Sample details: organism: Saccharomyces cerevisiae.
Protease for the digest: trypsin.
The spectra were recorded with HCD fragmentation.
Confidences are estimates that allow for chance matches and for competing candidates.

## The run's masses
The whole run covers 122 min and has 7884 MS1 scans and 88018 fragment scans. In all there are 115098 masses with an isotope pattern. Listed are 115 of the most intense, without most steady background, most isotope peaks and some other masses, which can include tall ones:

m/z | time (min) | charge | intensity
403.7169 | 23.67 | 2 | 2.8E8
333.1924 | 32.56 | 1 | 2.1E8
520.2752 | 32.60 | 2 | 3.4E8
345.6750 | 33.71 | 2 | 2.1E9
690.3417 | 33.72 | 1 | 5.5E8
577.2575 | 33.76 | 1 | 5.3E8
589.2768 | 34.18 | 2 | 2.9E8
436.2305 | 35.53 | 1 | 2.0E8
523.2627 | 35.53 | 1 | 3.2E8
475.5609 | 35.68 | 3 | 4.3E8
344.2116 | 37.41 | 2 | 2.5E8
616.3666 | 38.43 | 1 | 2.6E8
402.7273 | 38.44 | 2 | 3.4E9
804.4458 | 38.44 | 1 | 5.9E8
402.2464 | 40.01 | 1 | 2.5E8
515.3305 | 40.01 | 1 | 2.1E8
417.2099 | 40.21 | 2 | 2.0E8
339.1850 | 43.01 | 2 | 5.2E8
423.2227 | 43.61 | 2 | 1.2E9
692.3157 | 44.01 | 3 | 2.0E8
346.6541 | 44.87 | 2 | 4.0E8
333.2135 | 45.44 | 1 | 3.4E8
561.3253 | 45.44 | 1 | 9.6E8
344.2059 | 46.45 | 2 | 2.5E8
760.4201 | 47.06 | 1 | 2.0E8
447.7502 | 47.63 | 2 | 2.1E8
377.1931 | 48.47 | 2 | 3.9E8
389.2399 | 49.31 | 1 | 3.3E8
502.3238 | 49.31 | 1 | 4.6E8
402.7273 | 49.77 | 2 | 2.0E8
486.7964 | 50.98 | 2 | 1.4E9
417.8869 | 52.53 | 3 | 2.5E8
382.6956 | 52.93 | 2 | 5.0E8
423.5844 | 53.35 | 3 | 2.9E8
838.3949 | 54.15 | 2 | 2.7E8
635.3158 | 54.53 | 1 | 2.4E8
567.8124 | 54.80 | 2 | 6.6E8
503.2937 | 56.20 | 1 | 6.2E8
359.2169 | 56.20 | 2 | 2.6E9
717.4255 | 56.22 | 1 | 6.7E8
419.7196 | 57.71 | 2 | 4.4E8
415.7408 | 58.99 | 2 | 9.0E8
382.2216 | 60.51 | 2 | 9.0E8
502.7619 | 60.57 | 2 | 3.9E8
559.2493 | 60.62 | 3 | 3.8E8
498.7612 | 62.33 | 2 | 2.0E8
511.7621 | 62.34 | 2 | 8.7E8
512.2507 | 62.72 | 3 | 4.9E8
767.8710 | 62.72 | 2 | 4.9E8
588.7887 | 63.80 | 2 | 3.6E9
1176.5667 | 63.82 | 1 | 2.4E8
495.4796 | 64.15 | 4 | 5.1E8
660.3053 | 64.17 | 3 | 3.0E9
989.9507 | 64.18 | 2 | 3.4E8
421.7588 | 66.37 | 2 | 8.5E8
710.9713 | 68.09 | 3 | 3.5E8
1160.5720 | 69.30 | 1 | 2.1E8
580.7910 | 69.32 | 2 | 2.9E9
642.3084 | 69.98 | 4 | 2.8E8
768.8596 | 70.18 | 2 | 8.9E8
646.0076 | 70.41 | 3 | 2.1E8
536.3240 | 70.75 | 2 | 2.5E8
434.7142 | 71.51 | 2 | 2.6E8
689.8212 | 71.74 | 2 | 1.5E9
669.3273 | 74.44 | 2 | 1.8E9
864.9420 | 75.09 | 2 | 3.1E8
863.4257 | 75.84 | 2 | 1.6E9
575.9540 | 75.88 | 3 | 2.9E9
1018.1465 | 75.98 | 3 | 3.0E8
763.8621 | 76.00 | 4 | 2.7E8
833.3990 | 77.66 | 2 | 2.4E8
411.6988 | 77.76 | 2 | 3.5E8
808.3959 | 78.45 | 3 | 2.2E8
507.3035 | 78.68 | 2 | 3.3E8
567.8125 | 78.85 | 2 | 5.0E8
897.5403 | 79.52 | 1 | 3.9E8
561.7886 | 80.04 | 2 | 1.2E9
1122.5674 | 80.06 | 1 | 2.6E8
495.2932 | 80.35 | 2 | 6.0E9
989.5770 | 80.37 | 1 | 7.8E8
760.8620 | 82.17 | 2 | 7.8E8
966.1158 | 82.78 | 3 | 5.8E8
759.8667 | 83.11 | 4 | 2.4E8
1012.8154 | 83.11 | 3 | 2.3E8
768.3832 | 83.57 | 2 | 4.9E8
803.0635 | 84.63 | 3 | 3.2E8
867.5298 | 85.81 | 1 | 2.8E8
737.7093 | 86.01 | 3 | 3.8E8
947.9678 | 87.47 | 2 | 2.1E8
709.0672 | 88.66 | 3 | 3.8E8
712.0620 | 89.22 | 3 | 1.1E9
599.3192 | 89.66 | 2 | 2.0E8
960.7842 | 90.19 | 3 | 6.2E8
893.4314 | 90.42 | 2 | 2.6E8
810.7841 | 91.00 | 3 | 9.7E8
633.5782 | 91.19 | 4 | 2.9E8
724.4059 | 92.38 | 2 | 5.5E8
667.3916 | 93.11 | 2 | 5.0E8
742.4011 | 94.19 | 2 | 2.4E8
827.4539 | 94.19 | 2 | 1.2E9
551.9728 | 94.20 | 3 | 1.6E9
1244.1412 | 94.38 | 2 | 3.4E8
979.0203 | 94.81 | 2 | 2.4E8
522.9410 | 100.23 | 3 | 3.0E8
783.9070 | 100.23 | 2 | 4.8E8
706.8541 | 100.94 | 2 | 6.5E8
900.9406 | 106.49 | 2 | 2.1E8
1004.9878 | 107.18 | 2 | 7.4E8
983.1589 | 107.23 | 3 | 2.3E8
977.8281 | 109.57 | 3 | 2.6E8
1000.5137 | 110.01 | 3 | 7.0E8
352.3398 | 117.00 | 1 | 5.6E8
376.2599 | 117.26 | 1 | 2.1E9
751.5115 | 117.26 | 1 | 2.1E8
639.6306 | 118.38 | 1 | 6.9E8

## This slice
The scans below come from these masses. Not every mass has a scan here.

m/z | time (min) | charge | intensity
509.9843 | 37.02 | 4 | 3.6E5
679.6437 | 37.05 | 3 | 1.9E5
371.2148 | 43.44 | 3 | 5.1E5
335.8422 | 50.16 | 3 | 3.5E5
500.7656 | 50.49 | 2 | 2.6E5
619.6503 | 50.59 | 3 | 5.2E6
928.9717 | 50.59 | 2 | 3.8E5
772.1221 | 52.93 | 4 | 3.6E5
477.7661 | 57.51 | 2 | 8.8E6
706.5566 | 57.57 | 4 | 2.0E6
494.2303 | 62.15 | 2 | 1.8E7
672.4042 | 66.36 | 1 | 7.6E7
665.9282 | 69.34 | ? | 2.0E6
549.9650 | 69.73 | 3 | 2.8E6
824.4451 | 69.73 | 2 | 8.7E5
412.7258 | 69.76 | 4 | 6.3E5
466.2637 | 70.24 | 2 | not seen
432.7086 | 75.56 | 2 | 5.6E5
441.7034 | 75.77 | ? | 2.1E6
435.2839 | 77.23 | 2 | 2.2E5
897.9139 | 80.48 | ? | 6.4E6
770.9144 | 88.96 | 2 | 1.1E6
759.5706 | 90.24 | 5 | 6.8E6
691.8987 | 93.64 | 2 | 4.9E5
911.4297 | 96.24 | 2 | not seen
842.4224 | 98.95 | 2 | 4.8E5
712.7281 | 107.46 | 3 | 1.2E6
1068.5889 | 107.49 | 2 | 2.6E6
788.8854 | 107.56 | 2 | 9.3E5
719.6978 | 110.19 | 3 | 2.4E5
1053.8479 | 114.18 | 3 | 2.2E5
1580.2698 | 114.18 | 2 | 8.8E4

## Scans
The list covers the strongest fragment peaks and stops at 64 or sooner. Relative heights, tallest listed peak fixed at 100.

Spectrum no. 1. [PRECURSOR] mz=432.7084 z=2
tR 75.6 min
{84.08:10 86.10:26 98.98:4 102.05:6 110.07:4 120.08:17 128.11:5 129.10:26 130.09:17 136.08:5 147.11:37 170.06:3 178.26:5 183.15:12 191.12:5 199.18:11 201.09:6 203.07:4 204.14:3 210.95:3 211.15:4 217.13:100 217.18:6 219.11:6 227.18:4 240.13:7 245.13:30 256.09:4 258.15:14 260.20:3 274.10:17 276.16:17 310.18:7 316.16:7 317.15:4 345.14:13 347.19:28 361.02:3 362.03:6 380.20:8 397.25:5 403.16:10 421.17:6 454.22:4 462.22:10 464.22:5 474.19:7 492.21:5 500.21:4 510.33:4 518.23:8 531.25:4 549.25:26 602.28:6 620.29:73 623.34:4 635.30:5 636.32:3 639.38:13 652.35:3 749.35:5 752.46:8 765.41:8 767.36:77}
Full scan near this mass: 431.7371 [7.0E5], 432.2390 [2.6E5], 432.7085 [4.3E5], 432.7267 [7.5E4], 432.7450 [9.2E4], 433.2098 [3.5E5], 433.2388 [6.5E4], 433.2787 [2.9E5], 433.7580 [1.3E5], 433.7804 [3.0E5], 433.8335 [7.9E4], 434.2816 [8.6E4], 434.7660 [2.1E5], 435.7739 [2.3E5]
Leading candidate: PFASDAEK
How sure: almost certain
Annotated peaks: 84.08 -> imm K-NH3; 102.05 -> imm E; 120.08 -> imm F; 129.10 -> y1-H2O; 130.09 -> y1-NH3; 147.11 -> y1; 191.12 -> internal-FA-CO; 201.09 -> internal-AE; 203.07 -> internal-SD; 217.13 -> a2; 219.11 -> internal-FA; 245.13 -> b2; 256.09 -> internal-ASD-H2O; 258.15 -> y2-H2O; 274.10 -> internal-ASD; 276.16 -> y2; 316.16 -> b3; 345.14 -> internal-ASDA; 347.19 -> y3; 421.17 -> internal-FASD; 462.22 -> y4; 500.21 -> b5-H2O; 518.23 -> b5; 531.25 -> y5-H2O; 549.25 -> y5; 602.28 -> y6-H2O; 620.29 -> y6; 749.35 -> y7-H2O; 767.36 -> y7

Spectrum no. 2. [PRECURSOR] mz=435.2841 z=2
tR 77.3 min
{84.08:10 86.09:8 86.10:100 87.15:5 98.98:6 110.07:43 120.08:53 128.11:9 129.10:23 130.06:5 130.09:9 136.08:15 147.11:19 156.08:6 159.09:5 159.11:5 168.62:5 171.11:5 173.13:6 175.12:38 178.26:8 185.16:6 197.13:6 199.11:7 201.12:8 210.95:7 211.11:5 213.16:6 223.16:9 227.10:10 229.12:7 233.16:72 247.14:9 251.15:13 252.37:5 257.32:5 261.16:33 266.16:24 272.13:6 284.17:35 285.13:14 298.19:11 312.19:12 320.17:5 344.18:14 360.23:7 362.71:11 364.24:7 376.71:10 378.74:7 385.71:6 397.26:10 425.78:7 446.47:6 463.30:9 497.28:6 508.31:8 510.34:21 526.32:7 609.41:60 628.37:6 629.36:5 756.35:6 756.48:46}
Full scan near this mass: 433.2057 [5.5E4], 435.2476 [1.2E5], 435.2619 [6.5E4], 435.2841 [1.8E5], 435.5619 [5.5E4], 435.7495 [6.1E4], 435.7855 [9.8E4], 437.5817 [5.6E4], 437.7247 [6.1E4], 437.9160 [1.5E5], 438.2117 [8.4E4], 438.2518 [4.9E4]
Leading candidate: IFVLLHK
How sure: almost certain
Annotated peaks: 84.08 -> imm K-NH3; 86.10 -> imm L/I; 110.07 -> imm H; 120.08 -> imm F; 129.10 -> y1-H2O; 130.09 -> y1-NH3; 147.11 -> y1; 185.16 -> internal-VL-CO; 213.16 -> internal-VL; 223.16 -> internal-LH-CO; 233.16 -> a2; 247.14 -> internal-FV; 251.15 -> internal-LH; 261.16 -> b2; 266.16 -> y2-H2O; 284.17 -> y2; 360.23 -> b3; 364.24 -> internal-LLH; 378.74 -> y6++; 397.26 -> y3; 463.30 -> internal-VLLH; 510.34 -> y4; 609.41 -> y5; 756.48 -> y6

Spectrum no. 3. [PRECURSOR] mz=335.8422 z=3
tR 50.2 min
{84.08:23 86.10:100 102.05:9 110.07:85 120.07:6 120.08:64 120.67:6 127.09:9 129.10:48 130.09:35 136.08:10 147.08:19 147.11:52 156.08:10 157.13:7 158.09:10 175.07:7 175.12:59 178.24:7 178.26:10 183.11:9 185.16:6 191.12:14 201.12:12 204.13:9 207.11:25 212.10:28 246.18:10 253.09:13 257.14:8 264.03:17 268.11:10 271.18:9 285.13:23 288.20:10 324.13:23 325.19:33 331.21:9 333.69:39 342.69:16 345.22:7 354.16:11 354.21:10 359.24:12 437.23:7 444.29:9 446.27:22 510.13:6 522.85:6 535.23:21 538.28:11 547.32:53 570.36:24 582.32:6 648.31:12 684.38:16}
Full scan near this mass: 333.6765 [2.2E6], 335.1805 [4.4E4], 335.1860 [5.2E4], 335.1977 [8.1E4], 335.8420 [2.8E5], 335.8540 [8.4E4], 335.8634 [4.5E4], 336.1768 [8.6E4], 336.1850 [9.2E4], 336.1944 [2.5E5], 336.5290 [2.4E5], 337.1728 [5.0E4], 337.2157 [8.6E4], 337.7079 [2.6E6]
Leading candidate: SSFHTSAIR
How sure: almost certain
Annotated peaks: 86.10 -> imm L/I; 110.07 -> imm H; 120.08 -> imm F; 147.08 -> a2; 158.09 -> y1-NH3; 175.07 -> b2; 175.12 -> y1; 257.14 -> internal-FH-CO; 271.18 -> y2-NH3; 285.13 -> internal-FH; 288.20 -> y2; 333.69 -> y6-H2O++; 342.69 -> y6++; 359.24 -> y3; 446.27 -> y4; 547.32 -> y5; 684.38 -> y6

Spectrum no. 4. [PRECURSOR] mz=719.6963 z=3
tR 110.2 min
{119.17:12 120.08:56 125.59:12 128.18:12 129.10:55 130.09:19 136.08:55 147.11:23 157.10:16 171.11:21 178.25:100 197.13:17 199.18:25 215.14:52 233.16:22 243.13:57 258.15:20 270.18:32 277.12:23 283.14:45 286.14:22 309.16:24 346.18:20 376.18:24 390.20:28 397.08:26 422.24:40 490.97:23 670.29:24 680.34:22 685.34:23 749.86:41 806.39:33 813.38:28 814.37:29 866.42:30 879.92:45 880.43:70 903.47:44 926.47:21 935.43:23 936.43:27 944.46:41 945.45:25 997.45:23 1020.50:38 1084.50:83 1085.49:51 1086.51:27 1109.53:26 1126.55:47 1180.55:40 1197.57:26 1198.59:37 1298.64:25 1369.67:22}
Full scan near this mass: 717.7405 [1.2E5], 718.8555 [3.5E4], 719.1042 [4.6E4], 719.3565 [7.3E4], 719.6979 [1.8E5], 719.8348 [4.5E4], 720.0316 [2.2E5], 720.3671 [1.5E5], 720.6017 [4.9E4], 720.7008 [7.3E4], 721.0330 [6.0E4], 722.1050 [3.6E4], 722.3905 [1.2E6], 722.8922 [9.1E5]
Leading candidate: GVIEFLEATLGFEAEEM(+15.99)KK
How sure: almost certain
Annotated peaks: 120.08 -> imm F; 129.10 -> a2; 130.09 -> y1-NH3; 147.11 -> y1; 157.10 -> b2; 270.18 -> b3; 376.18 -> y6++; 390.20 -> internal-IEF; 422.24 -> y3; 680.34 -> y5; 685.34 -> y12++; 749.86 -> y13++; 806.39 -> y14++; 879.92 -> y15++; 880.43 -> y15++ M+1; 935.43 -> y16-H2O++; 944.46 -> y16++; 1020.50 -> y9-CH4SO; 1084.50 -> y9; 1180.55 -> y10-NH3; 1197.57 -> y10; 1298.64 -> y11; 1369.67 -> y12

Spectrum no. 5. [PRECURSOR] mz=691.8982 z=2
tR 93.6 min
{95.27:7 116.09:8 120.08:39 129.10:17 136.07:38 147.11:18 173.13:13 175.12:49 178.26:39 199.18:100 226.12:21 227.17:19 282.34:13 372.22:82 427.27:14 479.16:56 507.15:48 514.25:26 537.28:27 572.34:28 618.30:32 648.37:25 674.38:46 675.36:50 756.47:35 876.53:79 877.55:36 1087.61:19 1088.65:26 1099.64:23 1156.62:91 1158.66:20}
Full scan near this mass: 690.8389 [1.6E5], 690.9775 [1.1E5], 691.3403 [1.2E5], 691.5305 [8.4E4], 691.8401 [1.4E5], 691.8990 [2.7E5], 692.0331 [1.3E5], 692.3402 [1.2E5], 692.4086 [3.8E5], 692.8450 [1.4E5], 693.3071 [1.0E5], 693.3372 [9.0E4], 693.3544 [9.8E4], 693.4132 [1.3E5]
Leading candidate: LLGDDLALSLPQK
How sure: almost certain
Annotated peaks: 129.10 -> y1-H2O; 147.11 -> y1; 199.18 -> a2; 227.17 -> b2; 372.22 -> y3; 514.25 -> b5; 572.34 -> y5; 756.47 -> y7; 1156.62 -> y11

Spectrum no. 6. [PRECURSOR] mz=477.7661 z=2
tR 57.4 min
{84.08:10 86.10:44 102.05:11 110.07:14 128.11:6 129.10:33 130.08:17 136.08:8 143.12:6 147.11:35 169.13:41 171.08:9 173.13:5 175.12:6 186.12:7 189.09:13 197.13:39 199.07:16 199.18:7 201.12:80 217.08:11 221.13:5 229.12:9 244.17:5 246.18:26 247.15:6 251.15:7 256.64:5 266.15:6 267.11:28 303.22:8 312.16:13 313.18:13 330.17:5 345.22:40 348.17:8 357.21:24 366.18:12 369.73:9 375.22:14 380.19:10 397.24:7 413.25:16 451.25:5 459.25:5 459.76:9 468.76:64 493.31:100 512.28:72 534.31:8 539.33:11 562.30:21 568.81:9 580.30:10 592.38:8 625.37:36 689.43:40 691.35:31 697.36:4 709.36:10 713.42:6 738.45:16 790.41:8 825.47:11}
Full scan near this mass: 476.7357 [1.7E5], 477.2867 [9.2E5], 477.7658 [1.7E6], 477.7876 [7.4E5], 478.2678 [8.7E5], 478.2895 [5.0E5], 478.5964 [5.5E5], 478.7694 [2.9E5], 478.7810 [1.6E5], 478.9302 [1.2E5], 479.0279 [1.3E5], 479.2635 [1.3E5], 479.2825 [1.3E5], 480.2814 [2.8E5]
Leading candidate: ESLIHEVK
How sure: almost certain
Annotated peaks: 84.08 -> imm K-NH3; 86.10 -> imm L/I; 102.05 -> a1; 110.07 -> imm H; 129.10 -> y1-H2O; 130.08 -> y1-NH3; 147.11 -> y1; 173.13 -> internal-SL-CO; 189.09 -> a2; 199.07 -> b2-H2O; 201.12 -> internal-SL; 217.08 -> b2; 229.12 -> internal-EV; 246.18 -> y2; 251.15 -> internal-IH; 256.64 -> y4++; 267.11 -> internal-HE; 312.16 -> b3-H2O; 313.18 -> y5++; 330.17 -> b3; 357.21 -> y3-H2O; 366.18 -> internal-HEV; 369.73 -> y6++; 375.22 -> y3; 380.19 -> internal-IHE; 413.25 -> y7++; 468.76 -> prec-H2O++; 512.28 -> y4; 562.30 -> b5-H2O; 580.30 -> b5; 625.37 -> y5; 691.35 -> b6-H2O; 709.36 -> b6; 738.45 -> y6; 790.41 -> b7-H2O; 825.47 -> y7

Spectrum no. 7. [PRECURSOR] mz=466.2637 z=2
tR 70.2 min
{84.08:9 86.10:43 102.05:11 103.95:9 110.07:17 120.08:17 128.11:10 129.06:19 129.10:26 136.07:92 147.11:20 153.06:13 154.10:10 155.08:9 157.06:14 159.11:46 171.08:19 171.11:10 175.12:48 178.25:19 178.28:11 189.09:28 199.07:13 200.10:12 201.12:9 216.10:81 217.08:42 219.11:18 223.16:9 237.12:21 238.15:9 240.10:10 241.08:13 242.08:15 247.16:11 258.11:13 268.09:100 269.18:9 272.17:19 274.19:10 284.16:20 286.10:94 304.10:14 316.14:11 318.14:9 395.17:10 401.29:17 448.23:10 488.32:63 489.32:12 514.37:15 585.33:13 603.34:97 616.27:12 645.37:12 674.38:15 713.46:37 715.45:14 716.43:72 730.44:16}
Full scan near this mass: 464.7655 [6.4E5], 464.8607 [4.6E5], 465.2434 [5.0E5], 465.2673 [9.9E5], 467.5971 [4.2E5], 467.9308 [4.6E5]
Leading candidate: TNIDTLVR
How sure: almost certain
Annotated peaks: 86.10 -> imm L/I; 175.12 -> y1; 199.07 -> b2-NH3; 216.10 -> b2; 274.19 -> y2; 488.32 -> y4; 585.33 -> y5-H2O; 603.34 -> y5; 716.43 -> y6

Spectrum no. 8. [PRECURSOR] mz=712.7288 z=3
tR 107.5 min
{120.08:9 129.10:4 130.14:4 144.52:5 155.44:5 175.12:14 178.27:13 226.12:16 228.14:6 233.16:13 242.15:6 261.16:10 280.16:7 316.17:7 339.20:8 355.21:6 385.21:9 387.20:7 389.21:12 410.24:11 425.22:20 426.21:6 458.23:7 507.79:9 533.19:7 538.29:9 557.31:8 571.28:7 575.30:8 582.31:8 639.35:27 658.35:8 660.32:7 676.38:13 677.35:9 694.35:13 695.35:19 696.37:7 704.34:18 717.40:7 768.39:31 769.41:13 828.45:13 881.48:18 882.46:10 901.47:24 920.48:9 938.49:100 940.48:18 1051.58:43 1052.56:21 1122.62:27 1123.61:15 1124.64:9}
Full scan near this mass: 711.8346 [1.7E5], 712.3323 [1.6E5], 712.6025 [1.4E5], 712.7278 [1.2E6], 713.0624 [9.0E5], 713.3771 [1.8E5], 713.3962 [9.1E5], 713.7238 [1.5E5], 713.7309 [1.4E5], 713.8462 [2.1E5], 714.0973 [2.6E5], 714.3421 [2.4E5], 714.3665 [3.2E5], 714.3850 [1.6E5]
Leading candidate: FLQSVTPQLALGLETLYSR
How sure: almost certain
Annotated peaks: 120.08 -> imm F; 175.12 -> y1; 226.12 -> internal-PQ; 233.16 -> a2; 261.16 -> b2; 410.24 -> internal-PQLA; 425.22 -> y3; 538.29 -> y4; 557.31 -> b5-H2O; 639.35 -> y5; 658.35 -> b6-H2O; 768.39 -> y6; 881.48 -> y7; 901.47 -> b8; 920.48 -> y8-H2O; 938.49 -> y8; 1051.58 -> y9; 1122.62 -> y10

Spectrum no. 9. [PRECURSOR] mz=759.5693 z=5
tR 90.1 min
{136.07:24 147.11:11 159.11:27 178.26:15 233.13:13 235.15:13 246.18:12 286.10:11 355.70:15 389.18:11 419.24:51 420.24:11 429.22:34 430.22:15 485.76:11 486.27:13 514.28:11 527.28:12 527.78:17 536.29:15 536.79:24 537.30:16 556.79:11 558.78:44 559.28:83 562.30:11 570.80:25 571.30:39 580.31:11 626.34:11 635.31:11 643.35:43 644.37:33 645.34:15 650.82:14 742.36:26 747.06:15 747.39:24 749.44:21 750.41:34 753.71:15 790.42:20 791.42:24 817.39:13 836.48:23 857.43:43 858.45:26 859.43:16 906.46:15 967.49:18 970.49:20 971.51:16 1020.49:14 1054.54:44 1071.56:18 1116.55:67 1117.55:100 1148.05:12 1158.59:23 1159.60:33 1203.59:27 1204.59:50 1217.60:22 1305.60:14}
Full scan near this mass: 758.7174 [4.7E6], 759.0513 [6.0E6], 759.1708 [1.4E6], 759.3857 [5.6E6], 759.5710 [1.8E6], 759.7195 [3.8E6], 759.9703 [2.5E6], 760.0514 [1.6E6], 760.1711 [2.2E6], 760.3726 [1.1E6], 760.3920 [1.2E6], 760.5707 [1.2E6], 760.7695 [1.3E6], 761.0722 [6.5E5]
Leading candidate: unassigned

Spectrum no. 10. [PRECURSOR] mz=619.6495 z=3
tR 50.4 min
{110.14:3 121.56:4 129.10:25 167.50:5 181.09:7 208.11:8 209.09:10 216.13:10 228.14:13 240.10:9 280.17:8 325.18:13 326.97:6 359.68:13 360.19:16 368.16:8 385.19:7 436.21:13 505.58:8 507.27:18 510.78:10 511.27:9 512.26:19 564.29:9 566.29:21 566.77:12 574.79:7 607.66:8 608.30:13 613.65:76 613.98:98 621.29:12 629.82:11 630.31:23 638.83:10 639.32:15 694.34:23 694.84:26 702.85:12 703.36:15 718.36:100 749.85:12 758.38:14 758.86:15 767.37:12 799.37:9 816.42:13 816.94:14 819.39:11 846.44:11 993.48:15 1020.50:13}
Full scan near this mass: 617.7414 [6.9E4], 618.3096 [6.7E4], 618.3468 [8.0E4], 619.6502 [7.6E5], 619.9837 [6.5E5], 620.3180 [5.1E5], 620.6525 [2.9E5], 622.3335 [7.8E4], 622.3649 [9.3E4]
Leading candidate: QPVQQQQSSKPNFGAGR
How sure: almost certain
Annotated peaks: 208.11 -> b2-H2O; 209.09 -> b2-NH3; 216.13 -> internal-SK; 325.18 -> b3; 359.68 -> y7++; 360.19 -> y4; 436.21 -> b4-NH3; 507.27 -> y5; 564.29 -> b5-NH3; 566.29 -> y11-NH3++; 574.79 -> y11++; 613.65 -> prec-H2O+++; 613.98 -> prec-NH3+++; 629.82 -> y12-H2O++; 630.31 -> y12-NH3++; 638.83 -> y12++; 694.34 -> y13-NH3++; 694.84 -> y13-NH3++ M+1; 702.85 -> y13++; 703.36 -> y13++ M+1; 718.36 -> y7; 758.38 -> y14-NH3++; 816.42 -> y15++; 819.39 -> b7-H2O; 846.44 -> y8; 993.48 -> b9-H2O

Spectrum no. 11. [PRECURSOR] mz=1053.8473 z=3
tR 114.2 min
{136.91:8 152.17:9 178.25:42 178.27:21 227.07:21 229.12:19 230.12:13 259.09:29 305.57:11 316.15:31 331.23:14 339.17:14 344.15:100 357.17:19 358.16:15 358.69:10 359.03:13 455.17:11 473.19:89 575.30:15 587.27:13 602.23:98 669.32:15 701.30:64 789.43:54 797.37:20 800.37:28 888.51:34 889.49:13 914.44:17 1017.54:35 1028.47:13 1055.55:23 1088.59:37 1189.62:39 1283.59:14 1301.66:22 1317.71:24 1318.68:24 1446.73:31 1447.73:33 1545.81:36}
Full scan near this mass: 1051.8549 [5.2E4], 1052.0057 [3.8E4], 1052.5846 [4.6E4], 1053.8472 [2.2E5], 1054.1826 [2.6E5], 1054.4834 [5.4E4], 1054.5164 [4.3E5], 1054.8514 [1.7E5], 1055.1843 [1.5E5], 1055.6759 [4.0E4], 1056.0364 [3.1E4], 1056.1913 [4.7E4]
Leading candidate: (+42.01)-SDVEEVVEVQEETVVEQTAEVTIEDALK
How sure: almost certain
Annotated peaks: 227.07 -> b2-H2O; 229.12 -> internal-VE; 259.09 -> internal-EE; 316.15 -> a3; 331.23 -> y3; 344.15 -> b3; 357.17 -> internal-EVQ; 455.17 -> b4-H2O; 473.19 -> b4; 575.30 -> y5; 602.23 -> b5; 701.30 -> b6; 789.43 -> y7; 800.37 -> b7; 888.51 -> y8; 1017.54 -> y9; 1028.47 -> b9; 1088.59 -> y10; 1189.62 -> y11; 1446.73 -> y13; 1447.73 -> y13 M+1; 1545.81 -> y14

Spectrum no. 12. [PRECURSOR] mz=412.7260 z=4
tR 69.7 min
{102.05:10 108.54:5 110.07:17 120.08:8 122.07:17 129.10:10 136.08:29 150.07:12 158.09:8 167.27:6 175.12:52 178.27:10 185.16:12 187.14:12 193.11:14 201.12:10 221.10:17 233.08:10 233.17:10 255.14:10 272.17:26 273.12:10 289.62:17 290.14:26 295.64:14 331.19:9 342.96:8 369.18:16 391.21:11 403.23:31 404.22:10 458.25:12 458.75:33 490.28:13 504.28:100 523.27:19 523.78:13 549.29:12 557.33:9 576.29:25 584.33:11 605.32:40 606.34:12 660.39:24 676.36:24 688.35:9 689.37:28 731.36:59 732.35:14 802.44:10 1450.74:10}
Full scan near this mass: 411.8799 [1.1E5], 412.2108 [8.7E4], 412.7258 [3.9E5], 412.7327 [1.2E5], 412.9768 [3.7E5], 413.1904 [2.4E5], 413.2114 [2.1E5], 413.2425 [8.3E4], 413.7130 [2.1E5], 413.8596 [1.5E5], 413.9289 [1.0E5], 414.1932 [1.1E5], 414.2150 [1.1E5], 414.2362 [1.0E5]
Leading candidate: LSTHHILNEVTIDR
How sure: almost certain
Annotated peaks: 102.05 -> imm E; 110.07 -> imm H; 158.09 -> y1-NH3; 175.12 -> y1; 201.12 -> b2; 273.12 -> y2-NH3; 290.14 -> y2; 403.23 -> y3; 458.75 -> b8++; 504.28 -> y4; 523.27 -> b9++; 576.29 -> b5; 605.32 -> y10++; 689.37 -> b6; 802.44 -> b7

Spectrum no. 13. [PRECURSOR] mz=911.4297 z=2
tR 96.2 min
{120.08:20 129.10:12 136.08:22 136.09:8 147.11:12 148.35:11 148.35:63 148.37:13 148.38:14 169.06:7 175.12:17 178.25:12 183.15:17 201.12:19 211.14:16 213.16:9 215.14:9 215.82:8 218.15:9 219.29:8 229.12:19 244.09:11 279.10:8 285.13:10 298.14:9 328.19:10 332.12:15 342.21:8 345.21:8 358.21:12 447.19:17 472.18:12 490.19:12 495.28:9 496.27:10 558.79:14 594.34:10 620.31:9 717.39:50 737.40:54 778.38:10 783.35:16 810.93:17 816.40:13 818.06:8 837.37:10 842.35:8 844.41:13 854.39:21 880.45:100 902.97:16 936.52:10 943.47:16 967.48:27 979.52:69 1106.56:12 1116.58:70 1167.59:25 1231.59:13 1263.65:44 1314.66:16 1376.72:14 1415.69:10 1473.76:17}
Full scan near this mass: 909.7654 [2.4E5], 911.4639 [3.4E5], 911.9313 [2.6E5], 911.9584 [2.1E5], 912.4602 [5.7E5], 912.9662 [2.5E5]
Leading candidate: EGGYTFTVLAYTDADAK
How sure: almost certain
Annotated peaks: 120.08 -> imm F; 129.10 -> y1-H2O; 136.08 -> imm Y; 147.11 -> y1; 169.06 -> b2-H2O; 201.12 -> y2-NH3; 218.15 -> y2; 244.09 -> b3; 490.19 -> b5-H2O; 783.35 -> y7; 837.37 -> b8-H2O; 854.39 -> y8; 967.48 -> y9; 1167.59 -> y11; 1314.66 -> y12; 1415.69 -> y13

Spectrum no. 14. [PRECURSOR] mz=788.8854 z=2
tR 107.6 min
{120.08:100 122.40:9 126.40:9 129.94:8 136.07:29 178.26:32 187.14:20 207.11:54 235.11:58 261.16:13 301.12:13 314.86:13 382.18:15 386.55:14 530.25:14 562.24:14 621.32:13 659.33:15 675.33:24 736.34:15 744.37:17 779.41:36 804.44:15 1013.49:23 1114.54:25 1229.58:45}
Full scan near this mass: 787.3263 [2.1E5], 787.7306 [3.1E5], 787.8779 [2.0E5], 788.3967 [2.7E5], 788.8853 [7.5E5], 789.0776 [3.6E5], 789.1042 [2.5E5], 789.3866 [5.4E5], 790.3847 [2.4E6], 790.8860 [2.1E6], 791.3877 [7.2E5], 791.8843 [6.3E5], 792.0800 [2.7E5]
Leading candidate: SFLDTSFFQELSR
How sure: highly likely
Annotated peaks: 120.08 -> imm F; 207.11 -> a2; 235.11 -> b2; 261.16 -> internal-FL; 779.41 -> y6; 1013.49 -> y8; 1114.54 -> y9; 1229.58 -> y10

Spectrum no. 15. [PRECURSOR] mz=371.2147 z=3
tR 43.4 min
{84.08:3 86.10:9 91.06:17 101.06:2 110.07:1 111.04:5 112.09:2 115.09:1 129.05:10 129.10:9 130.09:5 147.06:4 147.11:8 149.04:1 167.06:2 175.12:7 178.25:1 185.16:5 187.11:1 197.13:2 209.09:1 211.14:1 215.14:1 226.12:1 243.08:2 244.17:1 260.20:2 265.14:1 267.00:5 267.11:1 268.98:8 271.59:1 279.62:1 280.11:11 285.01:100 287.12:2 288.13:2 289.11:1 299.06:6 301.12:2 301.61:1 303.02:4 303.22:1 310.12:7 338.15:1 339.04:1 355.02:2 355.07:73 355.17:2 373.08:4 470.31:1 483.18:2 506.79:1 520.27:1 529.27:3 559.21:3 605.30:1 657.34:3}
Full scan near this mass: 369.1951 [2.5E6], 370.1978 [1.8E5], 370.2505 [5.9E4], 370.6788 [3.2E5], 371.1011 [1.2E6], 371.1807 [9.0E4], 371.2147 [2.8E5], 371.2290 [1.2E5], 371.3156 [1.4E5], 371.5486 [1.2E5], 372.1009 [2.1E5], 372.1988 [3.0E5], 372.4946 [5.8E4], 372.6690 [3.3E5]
Leading candidate: VLNKHEMIK
How sure: more likely than not
Annotated peaks: 84.08 -> imm K-NH3; 86.10 -> imm L/I; 110.07 -> imm H; 129.10 -> y1-H2O; 130.09 -> y1-NH3; 147.11 -> y1; 185.16 -> a2; 260.20 -> y2; 506.79 -> y8++; 520.27 -> y4; 657.34 -> y5

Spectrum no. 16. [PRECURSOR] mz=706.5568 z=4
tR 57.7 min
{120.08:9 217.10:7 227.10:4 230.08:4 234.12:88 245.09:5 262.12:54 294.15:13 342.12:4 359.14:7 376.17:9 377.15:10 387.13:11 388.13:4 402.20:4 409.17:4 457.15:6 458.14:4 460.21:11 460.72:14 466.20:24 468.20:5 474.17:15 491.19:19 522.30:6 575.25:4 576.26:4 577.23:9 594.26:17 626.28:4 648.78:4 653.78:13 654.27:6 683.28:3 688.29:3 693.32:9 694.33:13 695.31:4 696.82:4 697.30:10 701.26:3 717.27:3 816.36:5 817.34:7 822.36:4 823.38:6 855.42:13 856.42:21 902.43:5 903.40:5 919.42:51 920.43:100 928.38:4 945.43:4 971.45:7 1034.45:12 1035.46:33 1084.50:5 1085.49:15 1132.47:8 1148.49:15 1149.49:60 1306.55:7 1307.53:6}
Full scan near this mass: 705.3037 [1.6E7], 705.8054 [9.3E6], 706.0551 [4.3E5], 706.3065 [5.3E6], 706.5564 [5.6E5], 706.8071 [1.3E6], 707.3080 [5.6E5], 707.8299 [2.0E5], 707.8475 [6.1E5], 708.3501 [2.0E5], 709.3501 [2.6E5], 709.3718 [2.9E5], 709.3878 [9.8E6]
Leading candidate: EEKESDDKPEIEDVGSDEEEEEKK selected as M+1
How sure: about even
Annotated peaks: 460.72 -> y7++; 594.26 -> b10++; 697.30 -> y12++; 701.26 -> b6-NH3; 903.40 -> y7-NH3; 920.43 -> y7; 1035.46 -> y8

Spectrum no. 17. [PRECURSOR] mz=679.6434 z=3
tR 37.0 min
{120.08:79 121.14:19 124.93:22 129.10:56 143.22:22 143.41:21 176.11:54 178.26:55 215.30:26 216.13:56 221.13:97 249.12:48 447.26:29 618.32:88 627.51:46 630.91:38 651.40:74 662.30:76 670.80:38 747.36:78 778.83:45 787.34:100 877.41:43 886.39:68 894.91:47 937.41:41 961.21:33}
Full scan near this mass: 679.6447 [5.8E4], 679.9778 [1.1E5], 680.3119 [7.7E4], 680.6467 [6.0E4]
Leading candidate: FTSKPQDENNEEGNN(+0.98)GKK
How sure: more likely than not
Annotated peaks: 120.08 -> imm F; 129.10 -> y1-H2O; 216.13 -> internal-SK; 221.13 -> a2; 249.12 -> b2; 447.26 -> y4; 618.32 -> y6; 747.36 -> y7; 778.83 -> y14-NH3++; 787.34 -> y14++; 886.39 -> y16-NH3++; 894.91 -> y16++

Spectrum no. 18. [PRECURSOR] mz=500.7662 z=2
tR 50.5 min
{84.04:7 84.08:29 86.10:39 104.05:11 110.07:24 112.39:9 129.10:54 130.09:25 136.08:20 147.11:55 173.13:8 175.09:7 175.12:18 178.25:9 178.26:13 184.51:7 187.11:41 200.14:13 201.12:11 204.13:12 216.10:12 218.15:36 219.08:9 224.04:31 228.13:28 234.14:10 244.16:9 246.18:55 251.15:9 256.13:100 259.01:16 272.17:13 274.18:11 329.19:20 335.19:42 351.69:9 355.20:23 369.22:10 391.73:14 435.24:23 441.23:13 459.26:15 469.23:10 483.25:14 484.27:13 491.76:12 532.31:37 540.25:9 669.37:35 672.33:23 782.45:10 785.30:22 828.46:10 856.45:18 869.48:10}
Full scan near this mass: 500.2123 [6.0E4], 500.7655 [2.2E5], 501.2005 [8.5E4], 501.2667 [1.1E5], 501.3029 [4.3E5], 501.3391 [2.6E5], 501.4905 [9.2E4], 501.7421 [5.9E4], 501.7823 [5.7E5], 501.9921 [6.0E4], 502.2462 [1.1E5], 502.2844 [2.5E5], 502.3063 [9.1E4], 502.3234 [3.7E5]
Leading candidate: MSLHAVQSK
How sure: almost certain
Annotated peaks: 84.04 -> imm Q-NH3; 84.08 -> imm K-NH3; 86.10 -> imm L/I; 104.05 -> imm M; 110.07 -> imm H; 129.10 -> y1-H2O; 130.09 -> y1-NH3; 147.11 -> y1; 219.08 -> b2; 234.14 -> y2; 335.19 -> y6++; 391.73 -> y7++; 435.24 -> y8++; 441.23 -> a4; 469.23 -> b4; 491.76 -> prec-H2O++; 532.31 -> y5; 540.25 -> b5; 669.37 -> y6; 782.45 -> y7; 869.48 -> y8

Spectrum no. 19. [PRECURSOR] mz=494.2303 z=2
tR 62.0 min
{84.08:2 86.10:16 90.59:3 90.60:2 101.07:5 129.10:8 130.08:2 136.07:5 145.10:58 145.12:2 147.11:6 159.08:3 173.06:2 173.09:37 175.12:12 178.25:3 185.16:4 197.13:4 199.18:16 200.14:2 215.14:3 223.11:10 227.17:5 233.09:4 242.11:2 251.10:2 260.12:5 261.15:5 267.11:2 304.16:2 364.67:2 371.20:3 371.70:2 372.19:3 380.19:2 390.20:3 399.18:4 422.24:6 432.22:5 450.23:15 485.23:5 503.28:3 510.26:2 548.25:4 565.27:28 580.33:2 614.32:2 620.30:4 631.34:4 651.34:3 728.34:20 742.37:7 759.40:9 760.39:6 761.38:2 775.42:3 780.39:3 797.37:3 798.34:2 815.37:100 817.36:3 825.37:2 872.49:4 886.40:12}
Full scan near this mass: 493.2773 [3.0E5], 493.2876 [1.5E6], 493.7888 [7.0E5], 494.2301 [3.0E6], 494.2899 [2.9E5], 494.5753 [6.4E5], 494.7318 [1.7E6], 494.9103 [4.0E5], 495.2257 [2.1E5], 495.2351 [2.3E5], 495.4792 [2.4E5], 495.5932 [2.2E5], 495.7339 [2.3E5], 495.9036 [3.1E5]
Leading candidate: TASYNFER
How sure: almost certain
Annotated peaks: 136.07 -> imm Y; 145.10 -> a2; 159.08 -> internal-AS; 173.09 -> b2; 175.12 -> y1; 223.11 -> internal-SY-CO; 233.09 -> internal-SY-H2O; 242.11 -> b3-H2O; 251.10 -> internal-SY; 260.12 -> b3; 304.16 -> y2; 364.67 -> y5++; 399.18 -> y6-H2O++; 485.23 -> prec-H2O++; 548.25 -> y4-NH3; 565.27 -> y4; 728.34 -> y5; 797.37 -> y6-H2O; 798.34 -> y6-NH3; 815.37 -> y6; 886.40 -> y7

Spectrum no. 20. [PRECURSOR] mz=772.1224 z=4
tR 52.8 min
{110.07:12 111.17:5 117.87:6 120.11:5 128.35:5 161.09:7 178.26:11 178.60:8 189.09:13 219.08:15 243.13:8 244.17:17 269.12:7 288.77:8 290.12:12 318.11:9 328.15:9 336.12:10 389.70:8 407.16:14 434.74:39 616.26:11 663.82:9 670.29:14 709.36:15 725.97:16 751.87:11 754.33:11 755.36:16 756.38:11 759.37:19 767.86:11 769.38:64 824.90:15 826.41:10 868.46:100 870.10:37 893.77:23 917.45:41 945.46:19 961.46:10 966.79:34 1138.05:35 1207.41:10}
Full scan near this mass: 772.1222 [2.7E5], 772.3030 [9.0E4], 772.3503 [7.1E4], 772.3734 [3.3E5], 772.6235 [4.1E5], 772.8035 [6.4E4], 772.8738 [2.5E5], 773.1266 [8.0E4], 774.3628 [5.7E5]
Leading candidate: STM(+15.99)AAPVHPQQQQQPNAYSHPPAAGAQTR
How sure: highly likely
Annotated peaks: 110.07 -> imm H; 161.09 -> a2; 189.09 -> b2; 219.08 -> internal-M(+15.99)A; 290.12 -> internal-M(+15.99)AA; 318.11 -> b3-H2O; 336.12 -> b3; 407.16 -> b4; 434.74 -> y9++; 663.82 -> y13++; 670.29 -> internal-PNAYSH; 767.86 -> prec-NH3++++; 769.38 -> y15++; 824.90 -> y16-NH3++; 868.46 -> y9; 870.10 -> y24+++; 893.77 -> y25+++; 917.45 -> y26+++; 961.46 -> y18++; 1138.05 -> y21++

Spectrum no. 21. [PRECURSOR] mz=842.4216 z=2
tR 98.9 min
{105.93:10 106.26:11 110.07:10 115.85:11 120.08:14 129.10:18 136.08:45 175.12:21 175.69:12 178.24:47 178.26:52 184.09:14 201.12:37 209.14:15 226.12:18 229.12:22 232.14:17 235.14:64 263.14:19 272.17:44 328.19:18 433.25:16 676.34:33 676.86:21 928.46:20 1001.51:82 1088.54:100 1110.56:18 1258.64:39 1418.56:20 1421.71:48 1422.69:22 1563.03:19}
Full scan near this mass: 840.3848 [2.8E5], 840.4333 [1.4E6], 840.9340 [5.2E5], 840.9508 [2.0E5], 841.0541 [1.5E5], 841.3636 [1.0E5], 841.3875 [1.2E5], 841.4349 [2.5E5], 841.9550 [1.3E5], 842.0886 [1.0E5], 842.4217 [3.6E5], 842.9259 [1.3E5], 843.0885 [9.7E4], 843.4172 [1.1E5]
Leading candidate: YVYGISPLDFEQPR
How sure: almost certain
Annotated peaks: 120.08 -> imm F; 136.08 -> imm Y; 175.12 -> y1; 201.12 -> internal-IS; 226.12 -> internal-QP; 229.12 -> internal-LD; 235.14 -> a2; 263.14 -> b2; 272.17 -> y2; 676.34 -> y5; 1001.51 -> y8; 1088.54 -> y9; 1258.64 -> y11; 1421.71 -> y12

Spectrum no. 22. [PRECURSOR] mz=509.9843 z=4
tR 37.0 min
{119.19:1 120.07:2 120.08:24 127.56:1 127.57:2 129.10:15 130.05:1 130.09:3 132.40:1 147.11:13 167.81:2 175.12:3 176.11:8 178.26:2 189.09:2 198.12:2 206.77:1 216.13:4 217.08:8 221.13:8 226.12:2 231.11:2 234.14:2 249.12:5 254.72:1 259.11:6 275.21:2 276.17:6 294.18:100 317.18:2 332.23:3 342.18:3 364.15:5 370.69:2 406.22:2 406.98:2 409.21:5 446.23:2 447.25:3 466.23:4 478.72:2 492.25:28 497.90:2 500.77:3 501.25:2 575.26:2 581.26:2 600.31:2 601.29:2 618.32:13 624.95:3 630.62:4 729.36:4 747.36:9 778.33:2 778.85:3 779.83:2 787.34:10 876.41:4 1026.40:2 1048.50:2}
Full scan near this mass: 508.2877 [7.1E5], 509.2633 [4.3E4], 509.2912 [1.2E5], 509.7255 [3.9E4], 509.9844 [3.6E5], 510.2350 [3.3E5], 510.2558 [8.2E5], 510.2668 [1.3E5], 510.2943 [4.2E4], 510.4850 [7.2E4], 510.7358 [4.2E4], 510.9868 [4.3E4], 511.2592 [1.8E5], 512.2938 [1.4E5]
Leading candidate: FTSKPQDENNEEGNN(+0.98)GKK
How sure: almost certain
Annotated peaks: 120.08 -> imm F; 129.10 -> y1-H2O; 130.09 -> y1-NH3; 147.11 -> y1; 221.13 -> a2; 231.11 -> b2-H2O; 249.12 -> b2; 275.21 -> y2; 317.18 -> internal-TSK; 332.23 -> y3; 446.23 -> b4-H2O; 447.25 -> y4; 581.26 -> b10++; 601.29 -> y6-NH3; 618.32 -> y6; 630.62 -> y17+++; 729.36 -> y7-H2O; 747.36 -> y7; 778.33 -> y14-H2O++; 787.34 -> y14++; 876.41 -> y8

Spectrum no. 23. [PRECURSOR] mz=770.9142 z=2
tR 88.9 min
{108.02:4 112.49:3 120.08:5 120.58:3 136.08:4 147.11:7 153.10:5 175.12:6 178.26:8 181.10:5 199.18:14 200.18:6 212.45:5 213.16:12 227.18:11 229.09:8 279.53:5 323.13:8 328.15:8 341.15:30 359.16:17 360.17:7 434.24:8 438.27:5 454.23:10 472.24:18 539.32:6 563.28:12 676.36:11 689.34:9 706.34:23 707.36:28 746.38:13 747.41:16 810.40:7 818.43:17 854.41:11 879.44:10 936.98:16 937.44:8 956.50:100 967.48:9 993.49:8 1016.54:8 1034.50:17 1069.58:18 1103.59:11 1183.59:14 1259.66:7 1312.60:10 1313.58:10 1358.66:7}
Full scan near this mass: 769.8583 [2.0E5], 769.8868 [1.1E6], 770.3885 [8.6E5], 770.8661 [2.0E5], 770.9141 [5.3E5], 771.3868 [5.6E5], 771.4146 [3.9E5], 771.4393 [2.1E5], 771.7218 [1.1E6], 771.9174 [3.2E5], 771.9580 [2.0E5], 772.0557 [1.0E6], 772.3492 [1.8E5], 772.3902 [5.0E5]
Leading candidate: ETQLLPIGGLQEDK
How sure: highly likely
Annotated peaks: 147.11 -> y1; 341.15 -> b3-H2O; 359.16 -> b3; 454.23 -> b4-H2O; 472.24 -> b4; 689.34 -> y6; 746.38 -> y7; 956.50 -> y9; 1069.58 -> y10

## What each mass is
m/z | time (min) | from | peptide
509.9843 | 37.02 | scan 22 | FTSKPQDENNEEGNN(+0.98)GKK
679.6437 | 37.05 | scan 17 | FTSKPQDENNEEGNN(+0.98)GKK (uncertain)
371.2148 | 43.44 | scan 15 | VLNKHEMIK (uncertain)
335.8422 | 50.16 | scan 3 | SSFHTSAIR
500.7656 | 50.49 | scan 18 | MSLHAVQSK
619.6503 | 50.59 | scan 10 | QPVQQQQSSKPNFGAGR
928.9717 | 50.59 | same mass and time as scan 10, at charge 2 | QPVQQQQSSKPNFGAGR
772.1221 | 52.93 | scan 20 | STM(+15.99)AAPVHPQQQQQPNAYSHPPAAGAQTR
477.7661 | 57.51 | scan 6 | ESLIHEVK
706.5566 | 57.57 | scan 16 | EEKESDDKPEIEDVGSDEEEEEKK selected as M+1 (uncertain)
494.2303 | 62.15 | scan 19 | TASYNFER
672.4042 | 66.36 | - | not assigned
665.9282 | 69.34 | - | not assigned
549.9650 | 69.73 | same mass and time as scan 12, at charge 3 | LSTHHILNEVTIDR
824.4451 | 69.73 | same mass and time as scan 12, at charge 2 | LSTHHILNEVTIDR
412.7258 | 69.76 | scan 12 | LSTHHILNEVTIDR
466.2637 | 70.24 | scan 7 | TNIDTLVR
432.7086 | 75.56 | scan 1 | PFASDAEK
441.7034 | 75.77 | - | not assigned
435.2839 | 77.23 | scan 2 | IFVLLHK
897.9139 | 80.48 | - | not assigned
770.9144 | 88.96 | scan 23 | ETQLLPIGGLQEDK
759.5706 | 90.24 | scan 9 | not assigned
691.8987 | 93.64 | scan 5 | LLGDDLALSLPQK
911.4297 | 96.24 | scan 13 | EGGYTFTVLAYTDADAK
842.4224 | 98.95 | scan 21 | YVYGISPLDFEQPR
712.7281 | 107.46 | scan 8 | FLQSVTPQLALGLETLYSR
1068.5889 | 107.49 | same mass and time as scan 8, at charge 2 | FLQSVTPQLALGLETLYSR
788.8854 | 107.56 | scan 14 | SFLDTSFFQELSR
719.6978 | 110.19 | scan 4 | GVIEFLEATLGFEAEEM(+15.99)KK
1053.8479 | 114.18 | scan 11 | (+42.01)-SDVEEVVEVQEETVVEQTAEVTIEDALK
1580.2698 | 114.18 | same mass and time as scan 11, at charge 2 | (+42.01)-SDVEEVVEVQEETVVEQTAEVTIEDALK